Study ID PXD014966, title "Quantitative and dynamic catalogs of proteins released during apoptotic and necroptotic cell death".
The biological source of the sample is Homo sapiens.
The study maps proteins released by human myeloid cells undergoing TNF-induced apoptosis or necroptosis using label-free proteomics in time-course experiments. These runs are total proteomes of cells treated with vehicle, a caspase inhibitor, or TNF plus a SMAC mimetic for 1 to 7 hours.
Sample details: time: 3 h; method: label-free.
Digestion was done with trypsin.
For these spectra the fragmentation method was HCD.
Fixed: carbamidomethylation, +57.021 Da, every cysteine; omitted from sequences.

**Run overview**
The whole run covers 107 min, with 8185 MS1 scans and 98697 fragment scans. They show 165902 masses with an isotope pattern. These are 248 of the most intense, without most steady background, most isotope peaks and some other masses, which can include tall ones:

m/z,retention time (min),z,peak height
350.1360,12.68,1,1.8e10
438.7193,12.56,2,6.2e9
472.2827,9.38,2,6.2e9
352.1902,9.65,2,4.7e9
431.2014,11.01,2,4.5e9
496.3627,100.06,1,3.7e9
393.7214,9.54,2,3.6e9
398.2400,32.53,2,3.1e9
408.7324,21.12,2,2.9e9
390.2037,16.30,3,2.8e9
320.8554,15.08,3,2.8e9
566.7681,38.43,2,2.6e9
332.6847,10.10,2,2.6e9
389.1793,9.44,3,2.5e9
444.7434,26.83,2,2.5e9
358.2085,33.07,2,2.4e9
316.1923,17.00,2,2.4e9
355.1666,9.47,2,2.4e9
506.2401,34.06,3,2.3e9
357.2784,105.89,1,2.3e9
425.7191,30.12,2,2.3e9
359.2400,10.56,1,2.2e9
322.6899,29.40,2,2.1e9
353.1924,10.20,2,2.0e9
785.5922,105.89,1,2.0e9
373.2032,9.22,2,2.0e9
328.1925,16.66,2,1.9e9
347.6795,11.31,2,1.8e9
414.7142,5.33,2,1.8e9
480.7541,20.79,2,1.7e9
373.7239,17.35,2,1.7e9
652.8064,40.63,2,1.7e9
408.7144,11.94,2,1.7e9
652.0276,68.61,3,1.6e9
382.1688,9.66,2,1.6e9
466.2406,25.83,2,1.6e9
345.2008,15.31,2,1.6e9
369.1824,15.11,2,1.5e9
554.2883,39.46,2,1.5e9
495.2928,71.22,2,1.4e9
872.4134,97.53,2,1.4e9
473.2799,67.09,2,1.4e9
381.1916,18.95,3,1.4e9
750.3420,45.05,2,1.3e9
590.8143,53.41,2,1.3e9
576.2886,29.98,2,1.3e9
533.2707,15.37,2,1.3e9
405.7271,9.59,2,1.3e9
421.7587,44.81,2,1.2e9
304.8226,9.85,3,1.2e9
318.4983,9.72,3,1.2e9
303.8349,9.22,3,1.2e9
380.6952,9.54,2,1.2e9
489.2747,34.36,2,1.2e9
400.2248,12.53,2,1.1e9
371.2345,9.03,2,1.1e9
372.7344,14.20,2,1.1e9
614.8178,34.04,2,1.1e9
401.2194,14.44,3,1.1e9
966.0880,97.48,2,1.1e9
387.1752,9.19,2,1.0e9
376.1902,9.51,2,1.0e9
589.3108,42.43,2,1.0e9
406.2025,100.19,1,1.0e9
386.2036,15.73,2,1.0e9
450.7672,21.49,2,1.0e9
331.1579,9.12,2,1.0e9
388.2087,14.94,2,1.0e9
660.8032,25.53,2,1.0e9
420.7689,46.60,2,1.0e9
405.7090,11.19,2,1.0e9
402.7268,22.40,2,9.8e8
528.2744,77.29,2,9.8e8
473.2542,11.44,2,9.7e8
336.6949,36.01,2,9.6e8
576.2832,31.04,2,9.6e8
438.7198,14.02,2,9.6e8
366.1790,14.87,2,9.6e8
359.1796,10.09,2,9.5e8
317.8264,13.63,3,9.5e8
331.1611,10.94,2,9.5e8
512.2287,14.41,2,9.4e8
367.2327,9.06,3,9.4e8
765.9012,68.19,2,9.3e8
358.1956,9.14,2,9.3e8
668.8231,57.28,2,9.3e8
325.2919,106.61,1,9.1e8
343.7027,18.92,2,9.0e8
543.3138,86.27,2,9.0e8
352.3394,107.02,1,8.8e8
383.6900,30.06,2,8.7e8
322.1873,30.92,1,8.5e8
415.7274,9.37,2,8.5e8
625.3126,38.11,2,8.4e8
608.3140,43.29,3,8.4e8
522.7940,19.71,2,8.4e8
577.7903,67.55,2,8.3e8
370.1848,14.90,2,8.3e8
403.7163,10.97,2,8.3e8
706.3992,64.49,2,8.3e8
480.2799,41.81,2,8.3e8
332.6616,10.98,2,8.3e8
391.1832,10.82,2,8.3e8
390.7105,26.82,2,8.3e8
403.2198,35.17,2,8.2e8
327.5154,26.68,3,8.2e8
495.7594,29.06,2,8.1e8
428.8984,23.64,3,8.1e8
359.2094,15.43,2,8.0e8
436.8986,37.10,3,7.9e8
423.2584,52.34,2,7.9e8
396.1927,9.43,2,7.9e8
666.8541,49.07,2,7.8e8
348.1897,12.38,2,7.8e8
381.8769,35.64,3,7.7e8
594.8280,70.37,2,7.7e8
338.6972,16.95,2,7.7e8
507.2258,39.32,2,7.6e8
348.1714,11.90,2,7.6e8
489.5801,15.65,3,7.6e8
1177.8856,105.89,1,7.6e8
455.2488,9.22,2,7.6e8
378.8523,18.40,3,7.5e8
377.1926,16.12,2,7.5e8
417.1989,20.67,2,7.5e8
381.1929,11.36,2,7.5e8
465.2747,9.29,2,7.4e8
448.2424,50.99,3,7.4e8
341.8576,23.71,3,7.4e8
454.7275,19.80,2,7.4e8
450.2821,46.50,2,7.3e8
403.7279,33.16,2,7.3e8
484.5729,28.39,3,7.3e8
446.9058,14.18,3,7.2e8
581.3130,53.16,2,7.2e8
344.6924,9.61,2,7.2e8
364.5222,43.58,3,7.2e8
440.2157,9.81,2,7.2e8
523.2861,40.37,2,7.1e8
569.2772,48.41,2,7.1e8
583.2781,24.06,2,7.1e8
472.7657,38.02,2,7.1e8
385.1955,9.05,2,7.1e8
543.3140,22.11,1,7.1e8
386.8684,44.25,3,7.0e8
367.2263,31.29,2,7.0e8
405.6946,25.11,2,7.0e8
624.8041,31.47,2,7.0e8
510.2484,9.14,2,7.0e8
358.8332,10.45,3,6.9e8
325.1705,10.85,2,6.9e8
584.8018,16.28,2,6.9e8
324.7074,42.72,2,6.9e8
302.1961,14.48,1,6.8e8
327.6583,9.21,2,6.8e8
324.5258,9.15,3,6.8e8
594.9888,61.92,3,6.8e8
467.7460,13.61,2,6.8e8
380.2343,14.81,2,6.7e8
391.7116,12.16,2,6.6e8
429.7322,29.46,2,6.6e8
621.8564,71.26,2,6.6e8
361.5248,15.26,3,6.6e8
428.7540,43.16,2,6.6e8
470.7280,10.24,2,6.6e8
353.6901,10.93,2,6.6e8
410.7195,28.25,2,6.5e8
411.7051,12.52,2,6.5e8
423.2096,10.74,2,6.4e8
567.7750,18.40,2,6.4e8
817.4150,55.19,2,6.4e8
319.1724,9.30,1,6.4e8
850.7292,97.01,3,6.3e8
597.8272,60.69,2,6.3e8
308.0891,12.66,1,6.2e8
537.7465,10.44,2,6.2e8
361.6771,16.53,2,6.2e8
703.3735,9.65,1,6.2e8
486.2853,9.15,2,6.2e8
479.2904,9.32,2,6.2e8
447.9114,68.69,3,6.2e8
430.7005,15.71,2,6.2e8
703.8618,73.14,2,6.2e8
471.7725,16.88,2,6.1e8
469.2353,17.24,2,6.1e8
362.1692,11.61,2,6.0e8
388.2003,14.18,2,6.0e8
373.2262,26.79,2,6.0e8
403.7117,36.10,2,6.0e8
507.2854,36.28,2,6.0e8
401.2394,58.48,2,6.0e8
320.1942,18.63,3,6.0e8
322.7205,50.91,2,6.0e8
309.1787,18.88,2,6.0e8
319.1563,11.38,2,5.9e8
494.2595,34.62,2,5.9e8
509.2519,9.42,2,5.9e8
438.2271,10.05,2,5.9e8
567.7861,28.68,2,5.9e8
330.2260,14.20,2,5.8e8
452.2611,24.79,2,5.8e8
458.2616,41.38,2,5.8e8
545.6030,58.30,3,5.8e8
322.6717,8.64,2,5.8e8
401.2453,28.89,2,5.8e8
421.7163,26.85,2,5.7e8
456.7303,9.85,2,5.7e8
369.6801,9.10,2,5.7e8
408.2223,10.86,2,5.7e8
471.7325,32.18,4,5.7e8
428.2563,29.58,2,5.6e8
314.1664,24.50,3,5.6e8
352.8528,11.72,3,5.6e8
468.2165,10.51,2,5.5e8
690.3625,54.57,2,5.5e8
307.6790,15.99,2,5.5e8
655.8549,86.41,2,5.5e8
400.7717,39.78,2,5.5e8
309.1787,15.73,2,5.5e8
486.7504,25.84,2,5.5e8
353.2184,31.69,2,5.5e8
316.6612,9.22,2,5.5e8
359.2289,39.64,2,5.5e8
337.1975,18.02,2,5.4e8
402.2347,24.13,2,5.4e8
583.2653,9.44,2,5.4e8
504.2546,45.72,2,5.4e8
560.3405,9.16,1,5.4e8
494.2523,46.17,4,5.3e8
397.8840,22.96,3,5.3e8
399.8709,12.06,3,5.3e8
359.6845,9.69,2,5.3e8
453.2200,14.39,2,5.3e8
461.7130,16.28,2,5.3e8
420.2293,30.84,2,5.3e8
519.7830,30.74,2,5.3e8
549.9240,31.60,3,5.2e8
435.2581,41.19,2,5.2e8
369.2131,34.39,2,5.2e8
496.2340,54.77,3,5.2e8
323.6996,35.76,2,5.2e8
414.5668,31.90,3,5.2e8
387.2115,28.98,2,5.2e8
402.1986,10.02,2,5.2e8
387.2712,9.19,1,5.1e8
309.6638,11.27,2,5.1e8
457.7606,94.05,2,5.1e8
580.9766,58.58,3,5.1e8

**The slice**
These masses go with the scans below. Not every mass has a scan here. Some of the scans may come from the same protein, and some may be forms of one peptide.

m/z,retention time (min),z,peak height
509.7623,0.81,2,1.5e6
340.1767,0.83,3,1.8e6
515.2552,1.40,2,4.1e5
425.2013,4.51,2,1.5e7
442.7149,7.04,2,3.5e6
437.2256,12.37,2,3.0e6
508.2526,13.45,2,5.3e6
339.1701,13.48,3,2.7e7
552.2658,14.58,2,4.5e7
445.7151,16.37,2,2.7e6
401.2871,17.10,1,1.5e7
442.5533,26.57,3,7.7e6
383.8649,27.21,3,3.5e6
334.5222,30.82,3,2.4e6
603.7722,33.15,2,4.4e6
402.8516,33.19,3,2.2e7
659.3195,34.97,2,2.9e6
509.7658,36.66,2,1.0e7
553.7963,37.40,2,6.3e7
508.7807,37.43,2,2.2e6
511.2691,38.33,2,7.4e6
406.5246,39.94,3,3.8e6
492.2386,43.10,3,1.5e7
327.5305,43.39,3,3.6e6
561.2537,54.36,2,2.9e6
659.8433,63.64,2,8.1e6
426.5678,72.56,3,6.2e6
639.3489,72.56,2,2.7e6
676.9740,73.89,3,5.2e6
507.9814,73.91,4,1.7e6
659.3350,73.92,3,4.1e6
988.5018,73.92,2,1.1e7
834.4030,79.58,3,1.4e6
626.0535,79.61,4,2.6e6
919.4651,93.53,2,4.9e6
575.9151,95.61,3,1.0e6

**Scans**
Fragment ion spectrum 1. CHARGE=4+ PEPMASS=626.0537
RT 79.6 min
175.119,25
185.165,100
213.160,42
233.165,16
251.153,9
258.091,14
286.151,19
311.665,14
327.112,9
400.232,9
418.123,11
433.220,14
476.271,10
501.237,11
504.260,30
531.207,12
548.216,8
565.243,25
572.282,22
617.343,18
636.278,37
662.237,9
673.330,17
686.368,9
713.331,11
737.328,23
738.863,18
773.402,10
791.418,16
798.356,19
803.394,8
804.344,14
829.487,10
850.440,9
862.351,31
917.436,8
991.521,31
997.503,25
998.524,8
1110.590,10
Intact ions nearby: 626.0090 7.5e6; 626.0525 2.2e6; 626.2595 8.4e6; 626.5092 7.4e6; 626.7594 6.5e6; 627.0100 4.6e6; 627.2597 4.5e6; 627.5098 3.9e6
Identified fragments:
| m/z | ion |
|---|---|
| 504.260 | b5-18 |
| 997.503 | y8 |
| 617.343 | b6-18 |
| 738.863 | y13^2 |
| 791.418 | b8-18 |
| 433.220 | b4-18 |
| 1110.590 | y9 |
| 476.271 | y4 |
| 850.440 | y7 |
| 803.394 | y14^2 |
Best hit: EAIHALSSSEDGGHIFCTLESLK
Match probability: 0.90

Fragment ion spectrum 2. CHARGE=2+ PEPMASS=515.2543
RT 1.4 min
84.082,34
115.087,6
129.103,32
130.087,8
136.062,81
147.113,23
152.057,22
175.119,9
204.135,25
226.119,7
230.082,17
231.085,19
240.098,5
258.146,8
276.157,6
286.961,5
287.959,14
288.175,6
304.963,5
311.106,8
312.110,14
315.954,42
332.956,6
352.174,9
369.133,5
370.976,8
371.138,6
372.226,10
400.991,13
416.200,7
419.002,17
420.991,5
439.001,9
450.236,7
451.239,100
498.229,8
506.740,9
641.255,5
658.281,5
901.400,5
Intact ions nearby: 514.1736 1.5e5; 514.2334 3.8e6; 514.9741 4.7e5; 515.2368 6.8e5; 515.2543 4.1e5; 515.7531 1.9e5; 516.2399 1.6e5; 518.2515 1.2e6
Identified fragments:
| m/z | ion |
|---|---|
| 84.082 | immonium K-17 |
| 129.103 | y1-18 |
| 147.113 | y1 |
| 372.226 | y3 |
| 506.740 | p-17^2 |
| 130.087 | y1-17 |
| 258.146 | y2-17 |
| 226.119 | b2-18 |
| 658.281 | b6 |
| 641.255 | b6-17 |
| 901.400 | y8 |
Best hit: KDDQGNPQK
Match probability: 0.90

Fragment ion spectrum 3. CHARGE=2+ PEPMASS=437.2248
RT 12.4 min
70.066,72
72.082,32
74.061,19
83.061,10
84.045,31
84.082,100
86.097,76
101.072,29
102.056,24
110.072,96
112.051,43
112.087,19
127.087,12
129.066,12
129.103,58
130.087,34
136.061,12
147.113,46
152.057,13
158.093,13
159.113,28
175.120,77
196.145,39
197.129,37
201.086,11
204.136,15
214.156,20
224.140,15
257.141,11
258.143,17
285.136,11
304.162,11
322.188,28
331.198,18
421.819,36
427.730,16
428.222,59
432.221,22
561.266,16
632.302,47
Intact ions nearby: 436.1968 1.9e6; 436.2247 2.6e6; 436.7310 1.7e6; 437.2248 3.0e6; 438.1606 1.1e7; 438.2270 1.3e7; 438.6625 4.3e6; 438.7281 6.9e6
Identified fragments:
| m/z | ion |
|---|---|
| 175.120 | y1 |
| 86.097 | immonium L/I |
| 428.222 | p-18^2 |
| 632.302 | y5 |
| 84.045 | immonium E-18 |
| 101.072 | a1 |
| 102.056 | immonium E |
| 432.221 | y3 |
| 214.156 | a2 |
| 112.087 | immonium R-17 |
| 561.266 | y4 |
| 224.140 | b2-18 |
| 158.093 | y1-17 |
| 304.162 | y2 |
Best hit: QLAEQER
Match probability: 0.99

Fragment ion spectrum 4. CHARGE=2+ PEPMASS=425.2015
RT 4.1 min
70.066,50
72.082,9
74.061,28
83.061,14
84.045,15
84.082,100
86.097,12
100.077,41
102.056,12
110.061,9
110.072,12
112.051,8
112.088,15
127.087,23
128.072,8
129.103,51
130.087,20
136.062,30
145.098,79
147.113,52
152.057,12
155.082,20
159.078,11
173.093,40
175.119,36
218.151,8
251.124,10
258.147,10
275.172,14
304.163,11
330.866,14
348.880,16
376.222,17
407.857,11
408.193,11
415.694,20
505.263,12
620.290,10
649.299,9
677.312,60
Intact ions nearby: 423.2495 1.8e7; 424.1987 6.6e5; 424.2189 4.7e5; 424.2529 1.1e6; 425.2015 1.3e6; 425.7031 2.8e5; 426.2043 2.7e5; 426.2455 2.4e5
Identified fragments:
| m/z | ion |
|---|---|
| 84.082 | immonium K-17 |
| 145.098 | a2 |
| 677.312 | y7 |
| 147.113 | y1 |
| 129.103 | y1-18 |
| 173.093 | b2 |
| 74.061 | immonium T |
| 130.087 | y1-17 |
| 155.082 | b2-18 |
| 376.222 | y4 |
| 84.045 | immonium E-18 |
| 275.172 | y3 |
| 505.263 | y5 |
| 102.056 | immonium E |
| 620.290 | y6 |
| 258.147 | y3-17 |
| 218.151 | y2 |
Best hit: ATGDETGAK
Match probability: 0.99

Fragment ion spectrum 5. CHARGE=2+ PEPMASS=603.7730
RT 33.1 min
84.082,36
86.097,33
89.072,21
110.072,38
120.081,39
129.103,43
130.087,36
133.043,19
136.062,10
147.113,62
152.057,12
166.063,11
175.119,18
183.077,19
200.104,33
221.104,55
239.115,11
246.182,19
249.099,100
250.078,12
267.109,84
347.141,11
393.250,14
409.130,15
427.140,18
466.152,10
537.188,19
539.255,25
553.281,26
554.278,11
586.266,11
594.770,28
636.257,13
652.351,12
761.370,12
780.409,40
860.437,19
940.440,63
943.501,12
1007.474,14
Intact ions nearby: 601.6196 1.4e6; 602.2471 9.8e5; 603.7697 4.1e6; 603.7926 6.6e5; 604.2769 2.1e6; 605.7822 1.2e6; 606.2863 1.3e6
Identified fragments:
| m/z | ion |
|---|---|
| 249.099 | b2-18 |
| 267.109 | b2 |
| 940.440 | y8 |
| 147.113 | y1 |
| 129.103 | y1-18 |
| 780.409 | y7 |
| 120.081 | immonium F |
| 110.072 | immonium H |
| 130.087 | y1-17 |
| 84.082 | immonium K-17 |
| 594.770 | p-18^2 |
| 553.281 | y4 |
| 539.255 | y9^2 |
| 133.043 | immonium C(cam) |
| 537.188 | b5-18 |
| 246.182 | y2 |
| 427.140 | b3 |
| 409.130 | b3-18 |
| 393.250 | y3 |
| 636.257 | b6-18 |
| 652.351 | y5 |
| 239.115 | a2 |
| 466.152 | b4-18 |
Best hit: EHCGAVCFVK
Match probability: 0.99
Probable second peptide in the scan: AQM[+15.9949]VQEDLEK (2+), giving b2 200.104, b3 347.141, y6 761.370, y7 860.437, y8 1007.474

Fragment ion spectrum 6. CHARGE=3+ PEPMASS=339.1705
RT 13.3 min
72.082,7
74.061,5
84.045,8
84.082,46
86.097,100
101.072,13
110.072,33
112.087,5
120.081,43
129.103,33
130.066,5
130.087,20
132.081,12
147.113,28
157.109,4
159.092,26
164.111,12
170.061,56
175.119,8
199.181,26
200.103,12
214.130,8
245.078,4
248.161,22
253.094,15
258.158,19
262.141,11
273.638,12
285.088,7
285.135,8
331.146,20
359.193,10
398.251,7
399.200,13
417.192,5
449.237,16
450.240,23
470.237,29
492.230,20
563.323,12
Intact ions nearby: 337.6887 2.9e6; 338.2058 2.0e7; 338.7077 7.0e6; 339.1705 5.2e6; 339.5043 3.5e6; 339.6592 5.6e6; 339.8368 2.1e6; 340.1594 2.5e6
Identified fragments:
| m/z | ion |
|---|---|
| 84.082 | immonium K-17 |
| 120.081 | immonium F |
| 129.103 | y1-18 |
| 110.072 | immonium H |
| 470.237 | b4 |
| 147.113 | y1 |
| 130.087 | y1-17 |
| 258.158 | b2 |
| 399.200 | y3 |
| 200.103 | y3^2 |
| 273.638 | y4^2 |
| 262.141 | y2 |
| 112.087 | immonium R-17 |
| 74.061 | y1^2 |
Best hit: RTPDFHDK
Match probability: 0.99

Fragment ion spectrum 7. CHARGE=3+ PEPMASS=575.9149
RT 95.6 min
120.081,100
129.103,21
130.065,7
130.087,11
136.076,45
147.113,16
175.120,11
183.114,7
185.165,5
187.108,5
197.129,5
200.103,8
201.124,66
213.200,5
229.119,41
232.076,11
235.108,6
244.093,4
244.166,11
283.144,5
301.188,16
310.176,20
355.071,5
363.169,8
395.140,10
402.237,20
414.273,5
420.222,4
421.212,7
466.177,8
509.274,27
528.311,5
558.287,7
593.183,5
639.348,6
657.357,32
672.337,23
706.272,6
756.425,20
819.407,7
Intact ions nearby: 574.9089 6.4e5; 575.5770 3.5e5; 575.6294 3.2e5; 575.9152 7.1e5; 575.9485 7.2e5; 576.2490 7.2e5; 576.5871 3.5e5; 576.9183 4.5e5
Identified fragments:
| m/z | ion |
|---|---|
| 120.081 | immonium F |
| 201.124 | a2 |
| 136.076 | immonium Y |
| 229.119 | b2 |
| 509.274 | y4 |
| 672.337 | y5 |
| 129.103 | y1-18 |
| 310.176 | y2 |
| 147.113 | y1 |
| 130.087 | y1-17 |
| 200.103 | int AQ |
| 363.169 | int YAQ |
| 819.407 | y6 |
| 421.212 | y3-17 |
| 558.287 | y9-18^2 |
| 235.108 | int YA |
| 197.129 | int VP |
| 593.183 | b5 |
Best hit: DLVPDLSNFYAQYK and an iron(III) ion in place of three protons (+52.911 Da), position not fixed by the fragments
Match probability: 0.90

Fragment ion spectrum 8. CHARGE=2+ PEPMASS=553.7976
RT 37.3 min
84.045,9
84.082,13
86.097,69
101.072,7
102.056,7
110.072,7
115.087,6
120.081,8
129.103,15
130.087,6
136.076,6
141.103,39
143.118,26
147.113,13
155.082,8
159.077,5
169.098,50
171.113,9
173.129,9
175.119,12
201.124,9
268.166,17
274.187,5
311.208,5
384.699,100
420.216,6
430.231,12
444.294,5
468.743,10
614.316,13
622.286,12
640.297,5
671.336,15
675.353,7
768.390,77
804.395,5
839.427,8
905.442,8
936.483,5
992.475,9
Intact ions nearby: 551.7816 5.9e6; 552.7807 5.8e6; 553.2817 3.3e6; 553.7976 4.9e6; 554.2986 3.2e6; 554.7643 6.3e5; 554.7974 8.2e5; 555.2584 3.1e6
Identified fragments:
| m/z | ion |
|---|---|
| 384.699 | y8^2 |
| 768.390 | y8 |
| 86.097 | immonium L/I |
| 169.098 | int PA |
| 141.103 | int PA-28 |
| 143.118 | a2 |
| 268.166 | b3 |
| 129.103 | y1-18 |
| 671.336 | y7 |
| 84.082 | immonium K-17 |
| 147.113 | y1 |
| 614.316 | y6 |
| 430.231 | y4 |
| 468.743 | y10^2 |
| 171.113 | b2 |
| 155.082 | int PG |
| 839.427 | y9 |
| 130.087 | y1-17 |
| 420.216 | y9^2 |
| 936.483 | y10 |
Best hit: GLPAPGPSPADK
Match probability: 0.99

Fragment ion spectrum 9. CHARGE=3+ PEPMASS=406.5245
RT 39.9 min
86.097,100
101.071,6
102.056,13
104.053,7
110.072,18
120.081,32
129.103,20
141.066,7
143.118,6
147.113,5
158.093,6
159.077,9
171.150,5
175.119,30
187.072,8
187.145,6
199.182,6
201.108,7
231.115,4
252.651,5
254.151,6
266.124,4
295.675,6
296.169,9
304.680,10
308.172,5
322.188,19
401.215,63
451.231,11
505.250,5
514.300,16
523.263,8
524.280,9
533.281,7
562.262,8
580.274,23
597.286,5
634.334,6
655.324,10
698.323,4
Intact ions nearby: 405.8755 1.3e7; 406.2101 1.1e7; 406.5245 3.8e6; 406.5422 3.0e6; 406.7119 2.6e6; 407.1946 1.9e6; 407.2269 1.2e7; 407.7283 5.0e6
Identified fragments:
| m/z | ion |
|---|---|
| 120.081 | immonium F |
| 129.103 | y1-18 |
| 110.072 | immonium H |
| 102.056 | immonium E |
| 159.077 | a2 |
| 187.072 | b2 |
| 147.113 | y1 |
Best hit: GEFSDFHGPPK
Match probability: 0.60
Probable second peptide in the scan: GLHQSIEEFR (3+), giving y1 175.119, b3 308.172, y2 322.188, y3 451.231, b5 523.263, y4 580.274

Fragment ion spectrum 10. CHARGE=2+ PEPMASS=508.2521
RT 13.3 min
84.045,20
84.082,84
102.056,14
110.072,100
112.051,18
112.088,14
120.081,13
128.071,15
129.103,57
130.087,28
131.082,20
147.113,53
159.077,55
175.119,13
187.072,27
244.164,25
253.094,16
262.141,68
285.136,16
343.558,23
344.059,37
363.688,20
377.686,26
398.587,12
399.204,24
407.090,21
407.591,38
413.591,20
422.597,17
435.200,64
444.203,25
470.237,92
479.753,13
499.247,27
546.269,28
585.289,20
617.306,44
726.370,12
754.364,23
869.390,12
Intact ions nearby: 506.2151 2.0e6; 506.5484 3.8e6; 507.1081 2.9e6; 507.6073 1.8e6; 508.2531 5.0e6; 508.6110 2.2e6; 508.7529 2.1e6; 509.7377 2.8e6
Same neutral mass as scan 6, at another charge and at about the same time. The peaks in common include scan 6's b4, y1, y2 and y3.
Identified fragments:
| m/z | ion |
|---|---|
| 110.072 | immonium H |
| 470.237 | b4 |
| 84.082 | immonium K-17 |
| 262.141 | y2 |
| 435.200 | b7^2 |
| 129.103 | y1-18 |
| 147.113 | y1 |
| 617.306 | b5 |
| 546.269 | y4 |
| 130.087 | y1-17 |
| 499.247 | p-18^2 |
| 377.686 | b6^2 |
| 399.204 | y3 |
| 754.364 | b6 |
| 285.136 | int FH |
| 253.094 | int HD |
| 112.088 | immonium R-17 |
| 120.081 | immonium F |
| 869.390 | b7 |
| 726.370 | a6 |
Best hit: RTPDFHDK
Match probability: 0.99

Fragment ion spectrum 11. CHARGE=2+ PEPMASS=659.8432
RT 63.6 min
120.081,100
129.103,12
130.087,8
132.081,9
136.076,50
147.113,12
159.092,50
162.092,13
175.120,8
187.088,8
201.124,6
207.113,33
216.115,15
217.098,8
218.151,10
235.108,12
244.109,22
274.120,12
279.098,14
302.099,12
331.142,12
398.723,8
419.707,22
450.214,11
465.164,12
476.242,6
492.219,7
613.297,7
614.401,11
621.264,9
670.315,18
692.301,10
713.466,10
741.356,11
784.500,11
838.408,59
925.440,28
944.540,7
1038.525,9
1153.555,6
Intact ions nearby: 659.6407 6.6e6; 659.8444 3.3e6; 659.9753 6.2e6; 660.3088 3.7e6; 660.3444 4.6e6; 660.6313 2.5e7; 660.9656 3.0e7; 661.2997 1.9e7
Identified fragments:
| m/z | ion |
|---|---|
| 784.500 | y7 |
| 614.401 | y5 |
| 713.466 | y6 |
| 175.120 | y1 |
| 944.540 | y8 |
Best hit: EASSCAVNLVLR
Match probability: 0.90
Probable second peptide in the scan: FSGWYDADLSPAGHEEAK (3+), giving y1 147.113, y2 218.151, b2 235.108, y5 613.297, y6 670.315, y7 741.356, y8 838.408, y9 925.440, y10 1038.525, y11 1153.555

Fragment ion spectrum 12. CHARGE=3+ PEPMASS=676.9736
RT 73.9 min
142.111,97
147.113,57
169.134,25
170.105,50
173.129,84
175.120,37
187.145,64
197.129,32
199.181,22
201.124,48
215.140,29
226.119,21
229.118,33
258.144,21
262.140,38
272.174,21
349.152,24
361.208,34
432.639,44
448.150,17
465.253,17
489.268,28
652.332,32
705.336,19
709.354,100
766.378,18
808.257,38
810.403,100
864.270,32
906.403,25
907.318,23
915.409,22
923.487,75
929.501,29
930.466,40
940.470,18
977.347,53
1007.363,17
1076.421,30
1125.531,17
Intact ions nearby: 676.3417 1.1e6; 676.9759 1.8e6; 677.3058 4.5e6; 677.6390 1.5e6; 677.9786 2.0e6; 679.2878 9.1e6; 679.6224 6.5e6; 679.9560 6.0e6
Identified fragments:
| m/z | ion |
|---|---|
| 709.354 | y6 |
| 810.403 | y7 |
| 173.129 | a2 |
| 923.487 | y8 |
| 187.145 | int LT-28 |
| 147.113 | y1 |
| 201.124 | b2 |
| 262.140 | y2 |
| 361.208 | y3 |
| 229.118 | int DL |
| 197.129 | int LT-18 |
| 652.332 | y5 |
| 215.140 | int LT |
| 489.268 | y4 |
| 349.152 | int GYQ |
| 1007.363 | b9 |
Best hit: SLPGQNEDLVLTGYQVDK with an iron(III) ion in place of three protons (+52.911 Da) (unlocalised)
Match probability: 0.90

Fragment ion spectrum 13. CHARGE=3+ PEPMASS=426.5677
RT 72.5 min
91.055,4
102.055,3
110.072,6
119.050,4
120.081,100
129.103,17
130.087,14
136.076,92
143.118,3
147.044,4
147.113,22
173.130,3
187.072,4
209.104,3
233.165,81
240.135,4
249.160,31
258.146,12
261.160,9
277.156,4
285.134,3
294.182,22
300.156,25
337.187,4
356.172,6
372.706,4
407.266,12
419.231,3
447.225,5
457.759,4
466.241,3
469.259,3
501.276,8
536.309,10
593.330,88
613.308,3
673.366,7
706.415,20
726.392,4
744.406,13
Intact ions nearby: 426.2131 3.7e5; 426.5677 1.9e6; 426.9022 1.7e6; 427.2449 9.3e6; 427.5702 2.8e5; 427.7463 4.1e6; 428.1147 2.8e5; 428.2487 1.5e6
Identified fragments:
| m/z | ion |
|---|---|
| 120.081 | immonium F |
| 136.076 | immonium Y |
| 233.165 | int FL-28 |
| 249.160 | a2 |
| 147.113 | y1 |
| 129.103 | y1-18 |
| 130.087 | y1-17 |
| 744.406 | y6 |
| 258.146 | y2-18 |
| 536.309 | y4 |
| 261.160 | int FL |
| 501.276 | y9^2 |
| 673.366 | y5 |
| 110.072 | immonium H |
| 356.172 | int AHF |
| 457.759 | y8^2 |
| 372.706 | y6^2 |
| 277.156 | b2 |
| 726.392 | y6-18 |
| 337.187 | y5^2 |
| 469.259 | int IAHF |
| 285.134 | int HF |
| 209.104 | int AH |
| 102.055 | immonium E |
Best hit: YLSGIAHFLEK
Match probability: 0.99

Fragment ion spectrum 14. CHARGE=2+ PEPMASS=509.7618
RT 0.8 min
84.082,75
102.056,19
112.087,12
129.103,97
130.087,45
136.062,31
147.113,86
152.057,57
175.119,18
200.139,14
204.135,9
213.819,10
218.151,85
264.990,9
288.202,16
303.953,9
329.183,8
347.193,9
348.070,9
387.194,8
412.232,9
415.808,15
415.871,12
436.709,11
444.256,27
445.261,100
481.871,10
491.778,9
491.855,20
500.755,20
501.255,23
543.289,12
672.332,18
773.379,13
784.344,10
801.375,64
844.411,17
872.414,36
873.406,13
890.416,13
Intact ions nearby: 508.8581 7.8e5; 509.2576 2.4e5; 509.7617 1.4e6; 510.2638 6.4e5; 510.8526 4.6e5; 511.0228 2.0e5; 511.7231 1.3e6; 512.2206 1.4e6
Identified fragments:
| m/z | ion |
|---|---|
| 129.103 | y1-18 |
| 147.113 | y1 |
| 218.151 | y2 |
| 84.082 | immonium K-17 |
| 801.375 | b6 |
| 130.087 | y1-17 |
| 872.414 | b7 |
| 501.255 | p-17^2 |
| 500.755 | p-18^2 |
| 102.056 | immonium E |
| 672.332 | b5 |
| 844.411 | y7-18 |
| 200.139 | y2-18 |
| 773.379 | a6 |
| 112.087 | immonium R-17 |
| 543.289 | b4 |
| 436.709 | b7^2 |
| 784.344 | b6-17 |
| 347.193 | y3 |
| 329.183 | y3-18 |
Best hit: RKEEEEAK
Match probability: 0.95

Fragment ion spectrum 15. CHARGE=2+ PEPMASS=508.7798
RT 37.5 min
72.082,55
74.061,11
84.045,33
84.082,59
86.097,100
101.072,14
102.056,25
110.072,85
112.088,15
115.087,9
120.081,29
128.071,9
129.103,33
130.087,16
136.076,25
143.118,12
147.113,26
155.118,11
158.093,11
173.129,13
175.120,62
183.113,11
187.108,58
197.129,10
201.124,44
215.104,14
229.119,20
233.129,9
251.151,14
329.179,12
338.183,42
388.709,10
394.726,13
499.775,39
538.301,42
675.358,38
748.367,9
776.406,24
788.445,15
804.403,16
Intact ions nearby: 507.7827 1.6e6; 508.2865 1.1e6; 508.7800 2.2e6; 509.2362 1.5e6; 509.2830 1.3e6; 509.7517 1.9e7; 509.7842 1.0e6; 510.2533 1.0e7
Identified fragments:
| m/z | ion |
|---|---|
| 86.097 | immonium L/I |
| 110.072 | immonium H |
| 175.120 | y1 |
| 72.082 | immonium V |
| 201.124 | a2 |
| 338.183 | y5^2 |
| 538.301 | y4 |
| 499.775 | p-18^2 |
| 675.358 | y5 |
| 84.045 | immonium E-18 |
| 102.056 | a1 |
| 136.076 | immonium Y |
| 229.119 | b2 |
| 112.088 | immonium R-17 |
| 788.445 | y6 |
| 251.151 | int LH |
| 394.726 | y6^2 |
| 329.179 | y5-18^2 |
| 158.093 | y1-17 |
Best hit: EVLHSYLR
Match probability: 0.70

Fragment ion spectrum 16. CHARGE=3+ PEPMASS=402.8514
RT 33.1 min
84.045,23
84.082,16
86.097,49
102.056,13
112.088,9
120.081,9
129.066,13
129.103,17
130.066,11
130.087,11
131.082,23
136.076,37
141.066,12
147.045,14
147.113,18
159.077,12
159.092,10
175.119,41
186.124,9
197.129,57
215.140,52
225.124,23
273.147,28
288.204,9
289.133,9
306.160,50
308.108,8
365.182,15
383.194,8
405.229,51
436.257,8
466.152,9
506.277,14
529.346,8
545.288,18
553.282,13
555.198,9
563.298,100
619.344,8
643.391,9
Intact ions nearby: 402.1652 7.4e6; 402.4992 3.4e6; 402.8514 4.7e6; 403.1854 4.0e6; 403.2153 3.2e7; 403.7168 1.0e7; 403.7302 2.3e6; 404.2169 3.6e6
Identified fragments:
| m/z | ion |
|---|---|
| 197.129 | y3^2 |
| 84.045 | immonium E-18 |
| 147.113 | y1 |
| 129.103 | y1-18 |
| 84.082 | immonium K-17 |
| 102.056 | a1 |
| 553.282 | y4 |
| 130.087 | y1-17 |
| 555.198 | b5 |
| 466.152 | b4-18 |
| 120.081 | immonium F |
Best hit: EHCGAVCFVK
Match probability: 0.90

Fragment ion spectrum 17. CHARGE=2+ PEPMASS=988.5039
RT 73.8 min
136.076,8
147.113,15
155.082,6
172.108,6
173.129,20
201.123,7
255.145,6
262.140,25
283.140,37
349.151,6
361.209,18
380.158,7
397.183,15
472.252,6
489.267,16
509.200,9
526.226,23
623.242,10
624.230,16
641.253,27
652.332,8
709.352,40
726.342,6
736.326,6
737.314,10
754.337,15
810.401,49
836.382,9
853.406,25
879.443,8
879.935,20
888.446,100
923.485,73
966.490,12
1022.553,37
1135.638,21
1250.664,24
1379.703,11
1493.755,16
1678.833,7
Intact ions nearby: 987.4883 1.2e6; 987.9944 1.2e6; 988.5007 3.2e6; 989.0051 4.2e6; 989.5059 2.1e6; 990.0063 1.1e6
Relative to scan 12, this peptide measures about 52.91 Da lighter. Shared peaks include that scan's y1, y2, y3, y4, y5, y6, y7 and y8.
Identified fragments:
| m/z | ion |
|---|---|
| 888.446 | y16^2 |
| 923.485 | y8 |
| 810.401 | y7 |
| 709.352 | y6 |
| 283.140 | int PGQ |
| 1022.553 | y9 |
| 641.253 | int PGQNED |
| 262.140 | y2 |
| 1250.664 | y11 |
| 526.226 | int PGQNE |
| 1135.638 | y10 |
| 879.935 | y16-17^2 |
| 173.129 | a2 |
| 361.209 | y3 |
| 489.267 | y4 |
| 1493.755 | y13 |
| 397.183 | int PGQN |
| 147.113 | y1 |
| 1379.703 | y12 |
| 652.332 | y5 |
| 879.443 | y16-18^2 |
| 136.076 | immonium Y |
| 1678.833 | y15 |
| 201.123 | b2 |
| 726.342 | b7 |
| 155.082 | int PG |
| 349.151 | int GYQ |
Best hit: SLPGQNEDLVLTGYQVDK
Match probability: 0.99

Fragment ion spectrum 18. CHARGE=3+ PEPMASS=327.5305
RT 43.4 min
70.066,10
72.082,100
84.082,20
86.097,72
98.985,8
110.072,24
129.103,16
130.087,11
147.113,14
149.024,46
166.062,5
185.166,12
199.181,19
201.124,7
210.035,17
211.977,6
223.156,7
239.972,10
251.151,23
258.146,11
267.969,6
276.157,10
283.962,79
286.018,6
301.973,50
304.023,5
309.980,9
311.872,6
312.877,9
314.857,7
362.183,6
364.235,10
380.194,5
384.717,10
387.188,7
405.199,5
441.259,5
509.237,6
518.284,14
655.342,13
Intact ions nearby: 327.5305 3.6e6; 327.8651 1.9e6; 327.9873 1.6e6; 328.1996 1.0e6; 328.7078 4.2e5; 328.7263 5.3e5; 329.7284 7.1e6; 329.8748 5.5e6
Identified fragments:
| m/z | ion |
|---|---|
| 72.082 | immonium V |
| 86.097 | immonium L/I |
| 110.072 | immonium H |
| 251.151 | int LH |
| 84.082 | immonium K-17 |
| 129.103 | y1-18 |
| 518.284 | y4 |
| 147.113 | y1 |
| 655.342 | y5 |
| 185.166 | a2 |
| 258.146 | y2-18 |
| 130.087 | y1-17 |
| 384.717 | y6^2 |
| 276.157 | y2 |
| 364.235 | int LLH |
| 387.188 | y3-18 |
| 223.156 | int LH-28 |
| 509.237 | int HLEE |
| 362.183 | int HLE-18 |
| 380.194 | int HLE |
| 441.259 | y7^2 |
| 405.199 | y3 |
Best hit: VLLHLEEK
Match probability: 0.99

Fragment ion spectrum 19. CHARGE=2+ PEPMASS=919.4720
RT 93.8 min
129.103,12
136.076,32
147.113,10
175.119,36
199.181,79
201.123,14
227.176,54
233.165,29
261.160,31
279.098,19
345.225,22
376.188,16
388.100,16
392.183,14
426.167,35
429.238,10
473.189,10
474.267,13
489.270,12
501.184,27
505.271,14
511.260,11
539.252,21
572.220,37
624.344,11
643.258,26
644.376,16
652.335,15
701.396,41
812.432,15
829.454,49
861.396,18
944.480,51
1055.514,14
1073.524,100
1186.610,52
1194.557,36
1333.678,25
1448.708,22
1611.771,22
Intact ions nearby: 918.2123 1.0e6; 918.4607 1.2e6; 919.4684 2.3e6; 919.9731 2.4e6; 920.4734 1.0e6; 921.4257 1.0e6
Identified fragments:
| m/z | ion |
|---|---|
| 1073.524 | y10 |
| 199.181 | a2 |
| 227.176 | b2 |
| 1186.610 | y11 |
| 944.480 | y9 |
| 829.454 | y8 |
| 701.396 | y7 |
| 175.119 | y1 |
| 426.167 | int YDF |
| 136.076 | immonium Y |
| 261.160 | int FI |
| 233.165 | int FI-28 |
| 1333.678 | y12 |
| 1448.708 | y13 |
| 1611.771 | y14 |
| 345.225 | y3 |
| 539.252 | int IYDF |
| 279.098 | int YD |
| 376.188 | int DFI |
| 644.376 | y6 |
| 652.335 | b5 |
| 812.432 | y8-17 |
| 1055.514 | y10-18 |
| 392.183 | int IYD |
| 505.271 | b4 |
| 474.267 | y4 |
| 624.344 | a5 |
Best hit: LIYDFIEDQGGLEAVR
Match probability: 0.99

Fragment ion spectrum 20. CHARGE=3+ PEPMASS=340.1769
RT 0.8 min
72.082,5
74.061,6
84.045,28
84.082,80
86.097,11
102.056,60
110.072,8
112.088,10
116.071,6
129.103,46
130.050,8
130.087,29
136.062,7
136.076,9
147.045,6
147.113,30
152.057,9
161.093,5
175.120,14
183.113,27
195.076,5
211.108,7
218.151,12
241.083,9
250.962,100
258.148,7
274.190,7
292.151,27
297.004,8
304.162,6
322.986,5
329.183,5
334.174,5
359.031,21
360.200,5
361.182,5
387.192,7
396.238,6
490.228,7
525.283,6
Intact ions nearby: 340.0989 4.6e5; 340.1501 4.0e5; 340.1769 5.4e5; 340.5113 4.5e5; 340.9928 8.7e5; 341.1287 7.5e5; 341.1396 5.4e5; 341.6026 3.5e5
Identified fragments:
| m/z | ion |
|---|---|
| 84.082 | immonium K-17 |
| 102.056 | immonium E |
| 129.103 | y1-18 |
| 147.113 | y1 |
| 130.087 | y1-17 |
| 84.045 | immonium E-18 |
| 218.151 | y2 |
| 112.088 | immonium R-17 |
| 74.061 | y1^2 |
| 396.238 | b3-18 |
| 525.283 | b4-18 |
| 334.174 | p-18^3 |
| 329.183 | y3-18 |
Best hit: RKEEEEAK
Match probability: 0.90

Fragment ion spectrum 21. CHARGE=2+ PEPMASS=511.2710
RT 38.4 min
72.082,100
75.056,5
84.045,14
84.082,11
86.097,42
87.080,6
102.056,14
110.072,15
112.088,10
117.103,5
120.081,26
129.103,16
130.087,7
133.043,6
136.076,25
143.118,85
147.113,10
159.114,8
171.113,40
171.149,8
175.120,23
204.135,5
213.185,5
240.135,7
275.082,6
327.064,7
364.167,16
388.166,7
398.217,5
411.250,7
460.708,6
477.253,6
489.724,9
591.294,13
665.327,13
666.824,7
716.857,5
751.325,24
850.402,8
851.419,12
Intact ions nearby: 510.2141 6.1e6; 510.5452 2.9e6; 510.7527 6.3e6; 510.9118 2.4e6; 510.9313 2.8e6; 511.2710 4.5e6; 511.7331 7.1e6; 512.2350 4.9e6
Identified fragments:
| m/z | ion |
|---|---|
| 72.082 | immonium V |
| 143.118 | a2 |
| 171.113 | b2 |
| 120.081 | immonium F |
| 129.103 | y1-18 |
| 665.327 | y6 |
| 851.419 | y8 |
| 84.082 | immonium K-17 |
| 147.113 | y1 |
| 130.087 | y1-17 |
| 240.135 | b3-18 |
Best hit: VASVFANADK
Match probability: 0.90

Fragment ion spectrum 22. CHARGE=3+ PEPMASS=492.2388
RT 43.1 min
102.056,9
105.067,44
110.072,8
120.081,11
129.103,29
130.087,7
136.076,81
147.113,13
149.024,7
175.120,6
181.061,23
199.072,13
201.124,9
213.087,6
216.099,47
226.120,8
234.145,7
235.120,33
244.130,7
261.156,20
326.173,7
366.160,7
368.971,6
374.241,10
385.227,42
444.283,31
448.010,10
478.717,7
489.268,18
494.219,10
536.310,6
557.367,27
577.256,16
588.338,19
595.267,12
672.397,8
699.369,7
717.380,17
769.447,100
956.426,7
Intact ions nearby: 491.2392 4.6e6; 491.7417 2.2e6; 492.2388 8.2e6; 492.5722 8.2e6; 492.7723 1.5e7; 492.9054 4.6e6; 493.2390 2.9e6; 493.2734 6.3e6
Identified fragments:
| m/z | ion |
|---|---|
| 136.076 | immonium Y |
| 235.120 | b2 |
| 129.103 | y1-18 |
| 261.156 | y2 |
| 588.338 | y5 |
| 489.268 | y4 |
| 717.380 | y6 |
| 577.256 | b5-18 |
| 147.113 | y1 |
| 595.267 | b5 |
| 374.241 | y3 |
| 494.219 | b4 |
| 102.056 | immonium E |
| 110.072 | immonium H |
| 699.369 | y6-18 |
| 130.087 | y1-17 |
| 366.160 | b3 |
| 244.130 | y2-17 |
Best hit: PHMQTYEVDLNK
Match probability: 0.99

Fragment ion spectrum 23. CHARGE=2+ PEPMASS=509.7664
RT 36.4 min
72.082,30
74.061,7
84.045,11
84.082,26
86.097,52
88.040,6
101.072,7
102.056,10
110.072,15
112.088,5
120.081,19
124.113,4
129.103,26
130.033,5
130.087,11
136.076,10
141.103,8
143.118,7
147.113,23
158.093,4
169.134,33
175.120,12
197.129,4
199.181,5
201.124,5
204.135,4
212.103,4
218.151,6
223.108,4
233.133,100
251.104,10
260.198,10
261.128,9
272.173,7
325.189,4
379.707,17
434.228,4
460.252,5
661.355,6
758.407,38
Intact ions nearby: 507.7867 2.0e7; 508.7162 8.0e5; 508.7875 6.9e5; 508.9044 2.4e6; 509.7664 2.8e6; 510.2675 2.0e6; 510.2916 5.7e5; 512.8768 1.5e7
Identified fragments:
| m/z | ion |
|---|---|
| 233.133 | a2 |
| 86.097 | immonium L/I |
| 758.407 | y8 |
| 84.082 | immonium K-17 |
| 129.103 | y1-18 |
| 147.113 | y1 |
| 379.707 | y8^2 |
| 130.087 | y1-17 |
| 84.045 | immonium E-18 |
| 102.056 | immonium E |
| 261.128 | b2 |
| 661.355 | y7 |
| 218.151 | y2 |
| 201.124 | y2-17 |
| 325.189 | int IPGG |
| 212.103 | int PGG |
| 197.129 | b2-64 |
| 434.228 | y4 |
Best hit: M[+15.9949]IPGGLSEAK
Match probability: 0.99

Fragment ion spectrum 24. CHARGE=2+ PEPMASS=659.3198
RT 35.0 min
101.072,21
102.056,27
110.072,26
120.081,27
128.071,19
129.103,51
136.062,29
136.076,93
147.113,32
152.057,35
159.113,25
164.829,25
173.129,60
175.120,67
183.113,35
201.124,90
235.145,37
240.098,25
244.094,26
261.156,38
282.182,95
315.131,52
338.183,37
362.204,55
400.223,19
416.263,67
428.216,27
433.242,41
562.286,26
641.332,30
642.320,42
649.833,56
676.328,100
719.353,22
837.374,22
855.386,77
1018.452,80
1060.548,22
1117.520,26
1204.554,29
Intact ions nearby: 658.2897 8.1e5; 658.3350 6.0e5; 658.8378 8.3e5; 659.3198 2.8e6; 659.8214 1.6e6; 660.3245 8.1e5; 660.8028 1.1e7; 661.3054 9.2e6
Identified fragments:
| m/z | ion |
|---|---|
| 282.182 | b3-18 |
| 201.124 | b2 |
| 1018.452 | y12 |
| 175.120 | y1 |
| 173.129 | a2 |
| 315.131 | int AGEG |
| 183.113 | b2-18 |
| 102.056 | immonium E |
| 1117.520 | y13 |
| 244.094 | int GEG |
Best hit: TVVGGGSAAGEGEAR
Match probability: 0.25
Other contenders: QLEGVDTQGTNR 0.10

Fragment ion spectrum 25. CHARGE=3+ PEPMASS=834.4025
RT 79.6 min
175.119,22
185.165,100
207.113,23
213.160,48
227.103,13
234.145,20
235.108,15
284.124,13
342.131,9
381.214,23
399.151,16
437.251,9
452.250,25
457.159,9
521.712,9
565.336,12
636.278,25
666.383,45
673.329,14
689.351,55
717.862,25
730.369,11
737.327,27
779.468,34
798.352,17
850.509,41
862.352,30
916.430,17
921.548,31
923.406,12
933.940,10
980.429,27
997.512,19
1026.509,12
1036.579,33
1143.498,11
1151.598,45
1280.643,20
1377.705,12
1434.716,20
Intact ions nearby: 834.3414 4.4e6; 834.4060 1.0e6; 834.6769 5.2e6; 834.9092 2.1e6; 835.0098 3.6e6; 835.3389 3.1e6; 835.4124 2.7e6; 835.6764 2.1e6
Identified fragments:
| m/z | ion |
|---|---|
| 997.512 | y8 |
| 933.940 | y17^2 |
Best hit: EAIHALSSSEDGGHIFCTLESLK
Match probability: 0.60
Probable second peptide in the scan: YAGPEDDAAITLAFSK (2+), giving y2 234.145, b2 235.108, y3 381.214, y4 452.250, y5 565.336, y6 666.383, y7 779.468, y8 850.509, y11 1151.598, y12 1280.643, y14 1434.716

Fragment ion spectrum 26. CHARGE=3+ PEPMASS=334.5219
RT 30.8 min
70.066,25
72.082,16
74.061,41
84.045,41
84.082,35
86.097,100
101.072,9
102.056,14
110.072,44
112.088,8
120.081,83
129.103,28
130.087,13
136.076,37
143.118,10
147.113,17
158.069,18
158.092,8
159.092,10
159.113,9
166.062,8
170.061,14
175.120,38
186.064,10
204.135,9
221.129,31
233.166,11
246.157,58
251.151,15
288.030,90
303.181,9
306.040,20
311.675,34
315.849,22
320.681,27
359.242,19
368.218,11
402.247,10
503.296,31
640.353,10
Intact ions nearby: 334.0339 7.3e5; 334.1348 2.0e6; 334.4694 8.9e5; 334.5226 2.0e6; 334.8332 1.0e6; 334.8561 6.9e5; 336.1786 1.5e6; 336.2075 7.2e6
Identified fragments:
| m/z | ion |
|---|---|
| 86.097 | immonium L/I |
| 120.081 | immonium F |
| 110.072 | immonium H |
| 74.061 | a1 |
| 84.045 | immonium Q-17 |
| 175.120 | y1 |
| 311.675 | y5-18^2 |
| 503.296 | y4 |
| 221.129 | a2 |
| 320.681 | y5^2 |
| 72.082 | immonium V |
| 251.151 | int LH |
| 368.218 | y6-18^2 |
| 402.247 | y3 |
| 640.353 | y5 |
| 101.072 | immonium Q |
| 303.181 | y2 |
| 158.092 | y1-17 |
| 112.088 | immonium R-17 |
Best hit: TFLHTVQR
Match probability: 0.99

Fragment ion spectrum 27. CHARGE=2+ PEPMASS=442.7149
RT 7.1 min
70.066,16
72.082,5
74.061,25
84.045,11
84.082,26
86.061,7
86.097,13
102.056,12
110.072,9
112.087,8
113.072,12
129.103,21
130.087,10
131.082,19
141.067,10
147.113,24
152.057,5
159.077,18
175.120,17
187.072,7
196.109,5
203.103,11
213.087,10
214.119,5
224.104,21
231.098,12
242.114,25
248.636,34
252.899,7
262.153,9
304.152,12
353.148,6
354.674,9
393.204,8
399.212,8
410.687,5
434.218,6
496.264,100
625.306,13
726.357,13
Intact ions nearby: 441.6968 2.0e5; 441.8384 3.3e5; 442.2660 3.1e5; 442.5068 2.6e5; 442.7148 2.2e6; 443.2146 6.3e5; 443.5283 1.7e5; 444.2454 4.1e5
Identified fragments:
| m/z | ion |
|---|---|
| 496.264 | y4 |
| 248.636 | y4^2 |
| 74.061 | immonium T |
| 242.114 | b3-18 |
| 131.082 | a2 |
| 159.077 | b2 |
| 175.120 | y1 |
| 70.066 | immonium P |
| 726.357 | y6 |
| 625.306 | y5 |
| 231.098 | int TE |
| 102.056 | immonium E |
| 304.152 | y5-18^2 |
| 203.103 | int TT |
| 84.045 | immonium E-18 |
| 141.067 | b2-18 |
| 213.087 | int TE-18 |
| 262.153 | y2 |
| 110.072 | immonium H |
| 354.674 | y6-18^2 |
| 112.087 | immonium R-17 |
| 399.212 | y3 |
Best hit: GTTEPHSR
Match probability: 0.99

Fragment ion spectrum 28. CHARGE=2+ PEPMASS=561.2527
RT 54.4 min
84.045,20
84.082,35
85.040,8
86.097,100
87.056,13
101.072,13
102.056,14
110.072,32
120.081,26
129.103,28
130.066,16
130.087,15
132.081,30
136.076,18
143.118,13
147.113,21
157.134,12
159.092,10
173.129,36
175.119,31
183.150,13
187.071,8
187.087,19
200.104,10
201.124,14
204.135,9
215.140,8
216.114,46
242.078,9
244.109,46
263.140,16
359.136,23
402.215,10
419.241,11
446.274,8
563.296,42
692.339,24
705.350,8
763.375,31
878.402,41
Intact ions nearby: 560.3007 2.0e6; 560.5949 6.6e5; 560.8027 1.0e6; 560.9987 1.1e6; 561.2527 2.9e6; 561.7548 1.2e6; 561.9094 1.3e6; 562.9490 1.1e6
Identified fragments:
| m/z | ion |
|---|---|
| 244.109 | b2 |
| 216.114 | a2 |
| 563.296 | y5 |
| 878.402 | y8 |
| 175.119 | y1 |
| 763.375 | y7 |
| 120.081 | immonium F |
| 692.339 | y6 |
| 359.136 | b3 |
| 84.045 | immonium E-18 |
| 102.056 | immonium E |
| 419.241 | y3 |
| 159.092 | immonium W |
| 402.215 | y3-17 |
Best hit: GWDAEGSPFR
Match probability: 0.99

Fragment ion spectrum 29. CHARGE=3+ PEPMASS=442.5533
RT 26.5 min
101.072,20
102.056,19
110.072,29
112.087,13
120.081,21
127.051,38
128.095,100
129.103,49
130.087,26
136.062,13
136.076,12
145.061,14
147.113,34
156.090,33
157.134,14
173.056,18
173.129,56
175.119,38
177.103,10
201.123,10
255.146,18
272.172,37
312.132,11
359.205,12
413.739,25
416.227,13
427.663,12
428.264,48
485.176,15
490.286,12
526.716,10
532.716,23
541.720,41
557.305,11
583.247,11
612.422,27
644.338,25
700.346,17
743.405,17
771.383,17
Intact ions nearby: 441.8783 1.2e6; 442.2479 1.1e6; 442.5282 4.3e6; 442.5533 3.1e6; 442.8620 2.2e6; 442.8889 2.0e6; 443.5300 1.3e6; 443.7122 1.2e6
Identified fragments:
| m/z | ion |
|---|---|
| 428.264 | y4 |
| 175.119 | y1 |
| 272.172 | y2 |
| 110.072 | immonium H |
| 644.338 | y6 |
| 102.056 | immonium E |
| 255.146 | y2-17 |
| 173.056 | b2 |
| 743.405 | y7 |
| 145.061 | a2 |
| 112.087 | immonium R-17 |
| 557.305 | y5 |
| 312.132 | int SSH |
| 583.247 | b6 |
Best hit: GDSSHVVSEGVPR
Match probability: 0.99

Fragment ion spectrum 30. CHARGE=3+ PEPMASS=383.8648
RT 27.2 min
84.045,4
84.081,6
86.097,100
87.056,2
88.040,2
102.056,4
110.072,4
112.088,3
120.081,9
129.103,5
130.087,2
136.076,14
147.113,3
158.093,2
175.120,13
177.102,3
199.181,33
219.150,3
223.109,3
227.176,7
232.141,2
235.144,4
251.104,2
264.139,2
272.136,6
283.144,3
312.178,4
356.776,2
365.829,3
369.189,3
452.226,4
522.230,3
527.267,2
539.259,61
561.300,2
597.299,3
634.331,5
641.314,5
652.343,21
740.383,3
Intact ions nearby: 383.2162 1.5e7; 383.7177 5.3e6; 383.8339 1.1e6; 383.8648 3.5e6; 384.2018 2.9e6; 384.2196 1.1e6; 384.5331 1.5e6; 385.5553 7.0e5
Identified fragments:
| m/z | ion |
|---|---|
| 136.076 | immonium Y |
| 175.120 | y1 |
| 120.081 | immonium F |
| 641.314 | y5 |
| 110.072 | immonium H |
| 235.144 | a2 |
| 740.383 | y6 |
| 112.088 | immonium R-17 |
| 87.056 | immonium N |
| 158.093 | y1-17 |
| 527.267 | y4 |
| 264.139 | y4^2 |
Best hit: VYFVNHNTR
Match probability: 0.98

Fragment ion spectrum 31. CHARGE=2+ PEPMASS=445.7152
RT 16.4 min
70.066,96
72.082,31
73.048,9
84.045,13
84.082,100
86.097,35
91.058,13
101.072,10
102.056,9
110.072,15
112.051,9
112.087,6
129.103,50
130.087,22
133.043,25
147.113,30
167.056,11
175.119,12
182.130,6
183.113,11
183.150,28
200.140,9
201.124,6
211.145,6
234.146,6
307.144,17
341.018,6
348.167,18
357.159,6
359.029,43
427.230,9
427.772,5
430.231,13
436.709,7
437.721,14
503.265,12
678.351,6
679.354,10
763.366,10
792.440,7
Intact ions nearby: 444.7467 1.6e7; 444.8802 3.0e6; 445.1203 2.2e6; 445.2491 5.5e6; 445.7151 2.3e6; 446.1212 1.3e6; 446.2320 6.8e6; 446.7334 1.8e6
Identified fragments:
| m/z | ion |
|---|---|
| 84.082 | immonium K-17 |
| 70.066 | immonium P |
| 129.103 | y1-18 |
| 72.082 | immonium V |
| 147.113 | y1 |
| 133.043 | immonium C(cam) |
| 130.087 | y1-17 |
| 307.144 | y2 |
| 84.045 | immonium Q-17 |
| 503.265 | y4 |
| 101.072 | a1 |
| 200.140 | a2 |
| 436.709 | p-18^2 |
| 357.159 | int VCP |
Best hit: QVCPVCK
Match probability: 0.95

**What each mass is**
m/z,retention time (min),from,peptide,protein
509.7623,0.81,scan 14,RKEEEEAK,NUDCD3 (or a close relative)
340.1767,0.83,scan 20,RKEEEEAK,NUDCD3 (or a close relative)
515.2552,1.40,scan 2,KDDQGNPQK,NOL8
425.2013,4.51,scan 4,ATGDETGAK,RPS3A
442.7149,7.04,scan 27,GTTEPHSR,MTA2
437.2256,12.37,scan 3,QLAEQER,INCENP
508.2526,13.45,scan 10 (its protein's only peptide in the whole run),RTPDFHDK,COX7B (rests on one peptide)
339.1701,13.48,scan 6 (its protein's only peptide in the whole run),RTPDFHDK,COX7B (rests on one peptide)
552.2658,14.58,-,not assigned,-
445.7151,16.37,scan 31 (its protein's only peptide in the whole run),QVCPVCK,RNF185 (rests on one peptide)
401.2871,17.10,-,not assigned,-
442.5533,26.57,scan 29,GDSSHVVSEGVPR,BLOC1S4
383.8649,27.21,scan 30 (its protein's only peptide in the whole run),VYFVNHNTR,ITCH (rests on one peptide)
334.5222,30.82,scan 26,TFLHTVQR,INCENP
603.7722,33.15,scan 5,EHCGAVCFVK,WAS
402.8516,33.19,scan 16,EHCGAVCFVK,WAS
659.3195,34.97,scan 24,TVVGGGSAAGEGEAR (only a guess),-
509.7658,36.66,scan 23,M[+15.9949]IPGGLSEAK,CSTA
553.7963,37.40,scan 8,GLPAPGPSPADK,WAS
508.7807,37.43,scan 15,EVLHSYLR (uncertain),"PMPCA, if the peptide is right"
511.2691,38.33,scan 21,VASVFANADK,PBRM1
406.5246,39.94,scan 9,GEFSDFHGPPK (uncertain),"NOL8, if the peptide is right"
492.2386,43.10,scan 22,PHMQTYEVDLNK,SDHB
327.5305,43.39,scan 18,VLLHLEEK,TELO2
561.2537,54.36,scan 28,GWDAEGSPFR,NUDCD3
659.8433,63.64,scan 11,EASSCAVNLVLR,STK39
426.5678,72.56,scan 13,YLSGIAHFLEK,PMPCA
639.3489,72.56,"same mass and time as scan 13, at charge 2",YLSGIAHFLEK,PMPCA
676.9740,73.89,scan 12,"SLPGQNEDLVLTGYQVDK plus an iron(III) ion in place of three protons (+52.911 Da), site not determined",CSTA
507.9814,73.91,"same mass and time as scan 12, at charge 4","SLPGQNEDLVLTGYQVDK, carrying an iron(III) ion in place of three protons (+52.911 Da) at an undetermined site",CSTA
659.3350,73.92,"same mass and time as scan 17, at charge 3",SLPGQNEDLVLTGYQVDK,CSTA
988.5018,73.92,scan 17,SLPGQNEDLVLTGYQVDK,CSTA
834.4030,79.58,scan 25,EAIHALSSSEDGGHIFCTLESLK (uncertain),"TELO2, if the peptide is right"
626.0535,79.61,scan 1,EAIHALSSSEDGGHIFCTLESLK,TELO2
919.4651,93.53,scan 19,LIYDFIEDQGGLEAVR,WAS
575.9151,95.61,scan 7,DLVPDLSNFYAQYK with an iron(III) ion in place of three protons (+52.911 Da) (unlocalised),SDHB

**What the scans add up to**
- Scans 1 and 18: 2 peptides of Telomere length regulation protein TEL2 homolog (TELO2, Q9Y4R8). These scans cover residues 14-36 and 559-566 of its 837 residues. Scan 25 may belong here too.
- Scans 3 and 26: 2 peptides of Inner centromere protein (INCENP, Q9NQS7). These scans cover residues 494-501 and 718-724 of its 918 residues.
- Scans 5, 8, 16 and 19: 3 peptides of Actin nucleation-promoting factor WAS (WAS, P42768). These scans cover residues 67-76, 214-225 and 289-304 of its 502 residues.
- Scans 7 and 22: 2 peptides of Succinate dehydrogenase [ubiquinone] iron-sulfur subunit, mitochondrial (SDHB, P21912). These scans cover residues 56-67 and 138-151 of its 280 residues.
- Scans 12, 17 and 23: 2 peptides of Cystatin-A (CSTA, P01040). These scans cover residues 1-10 and 72-89 of its 98 residues.
- Scans 14, 20 and 28: 2 peptides of NudC domain-containing protein 3 (NUDCD3, Q8IVD9). These scans cover residues 90-97 and 334-343 of its 361 residues. 1 of the peptides could also come from a close relative.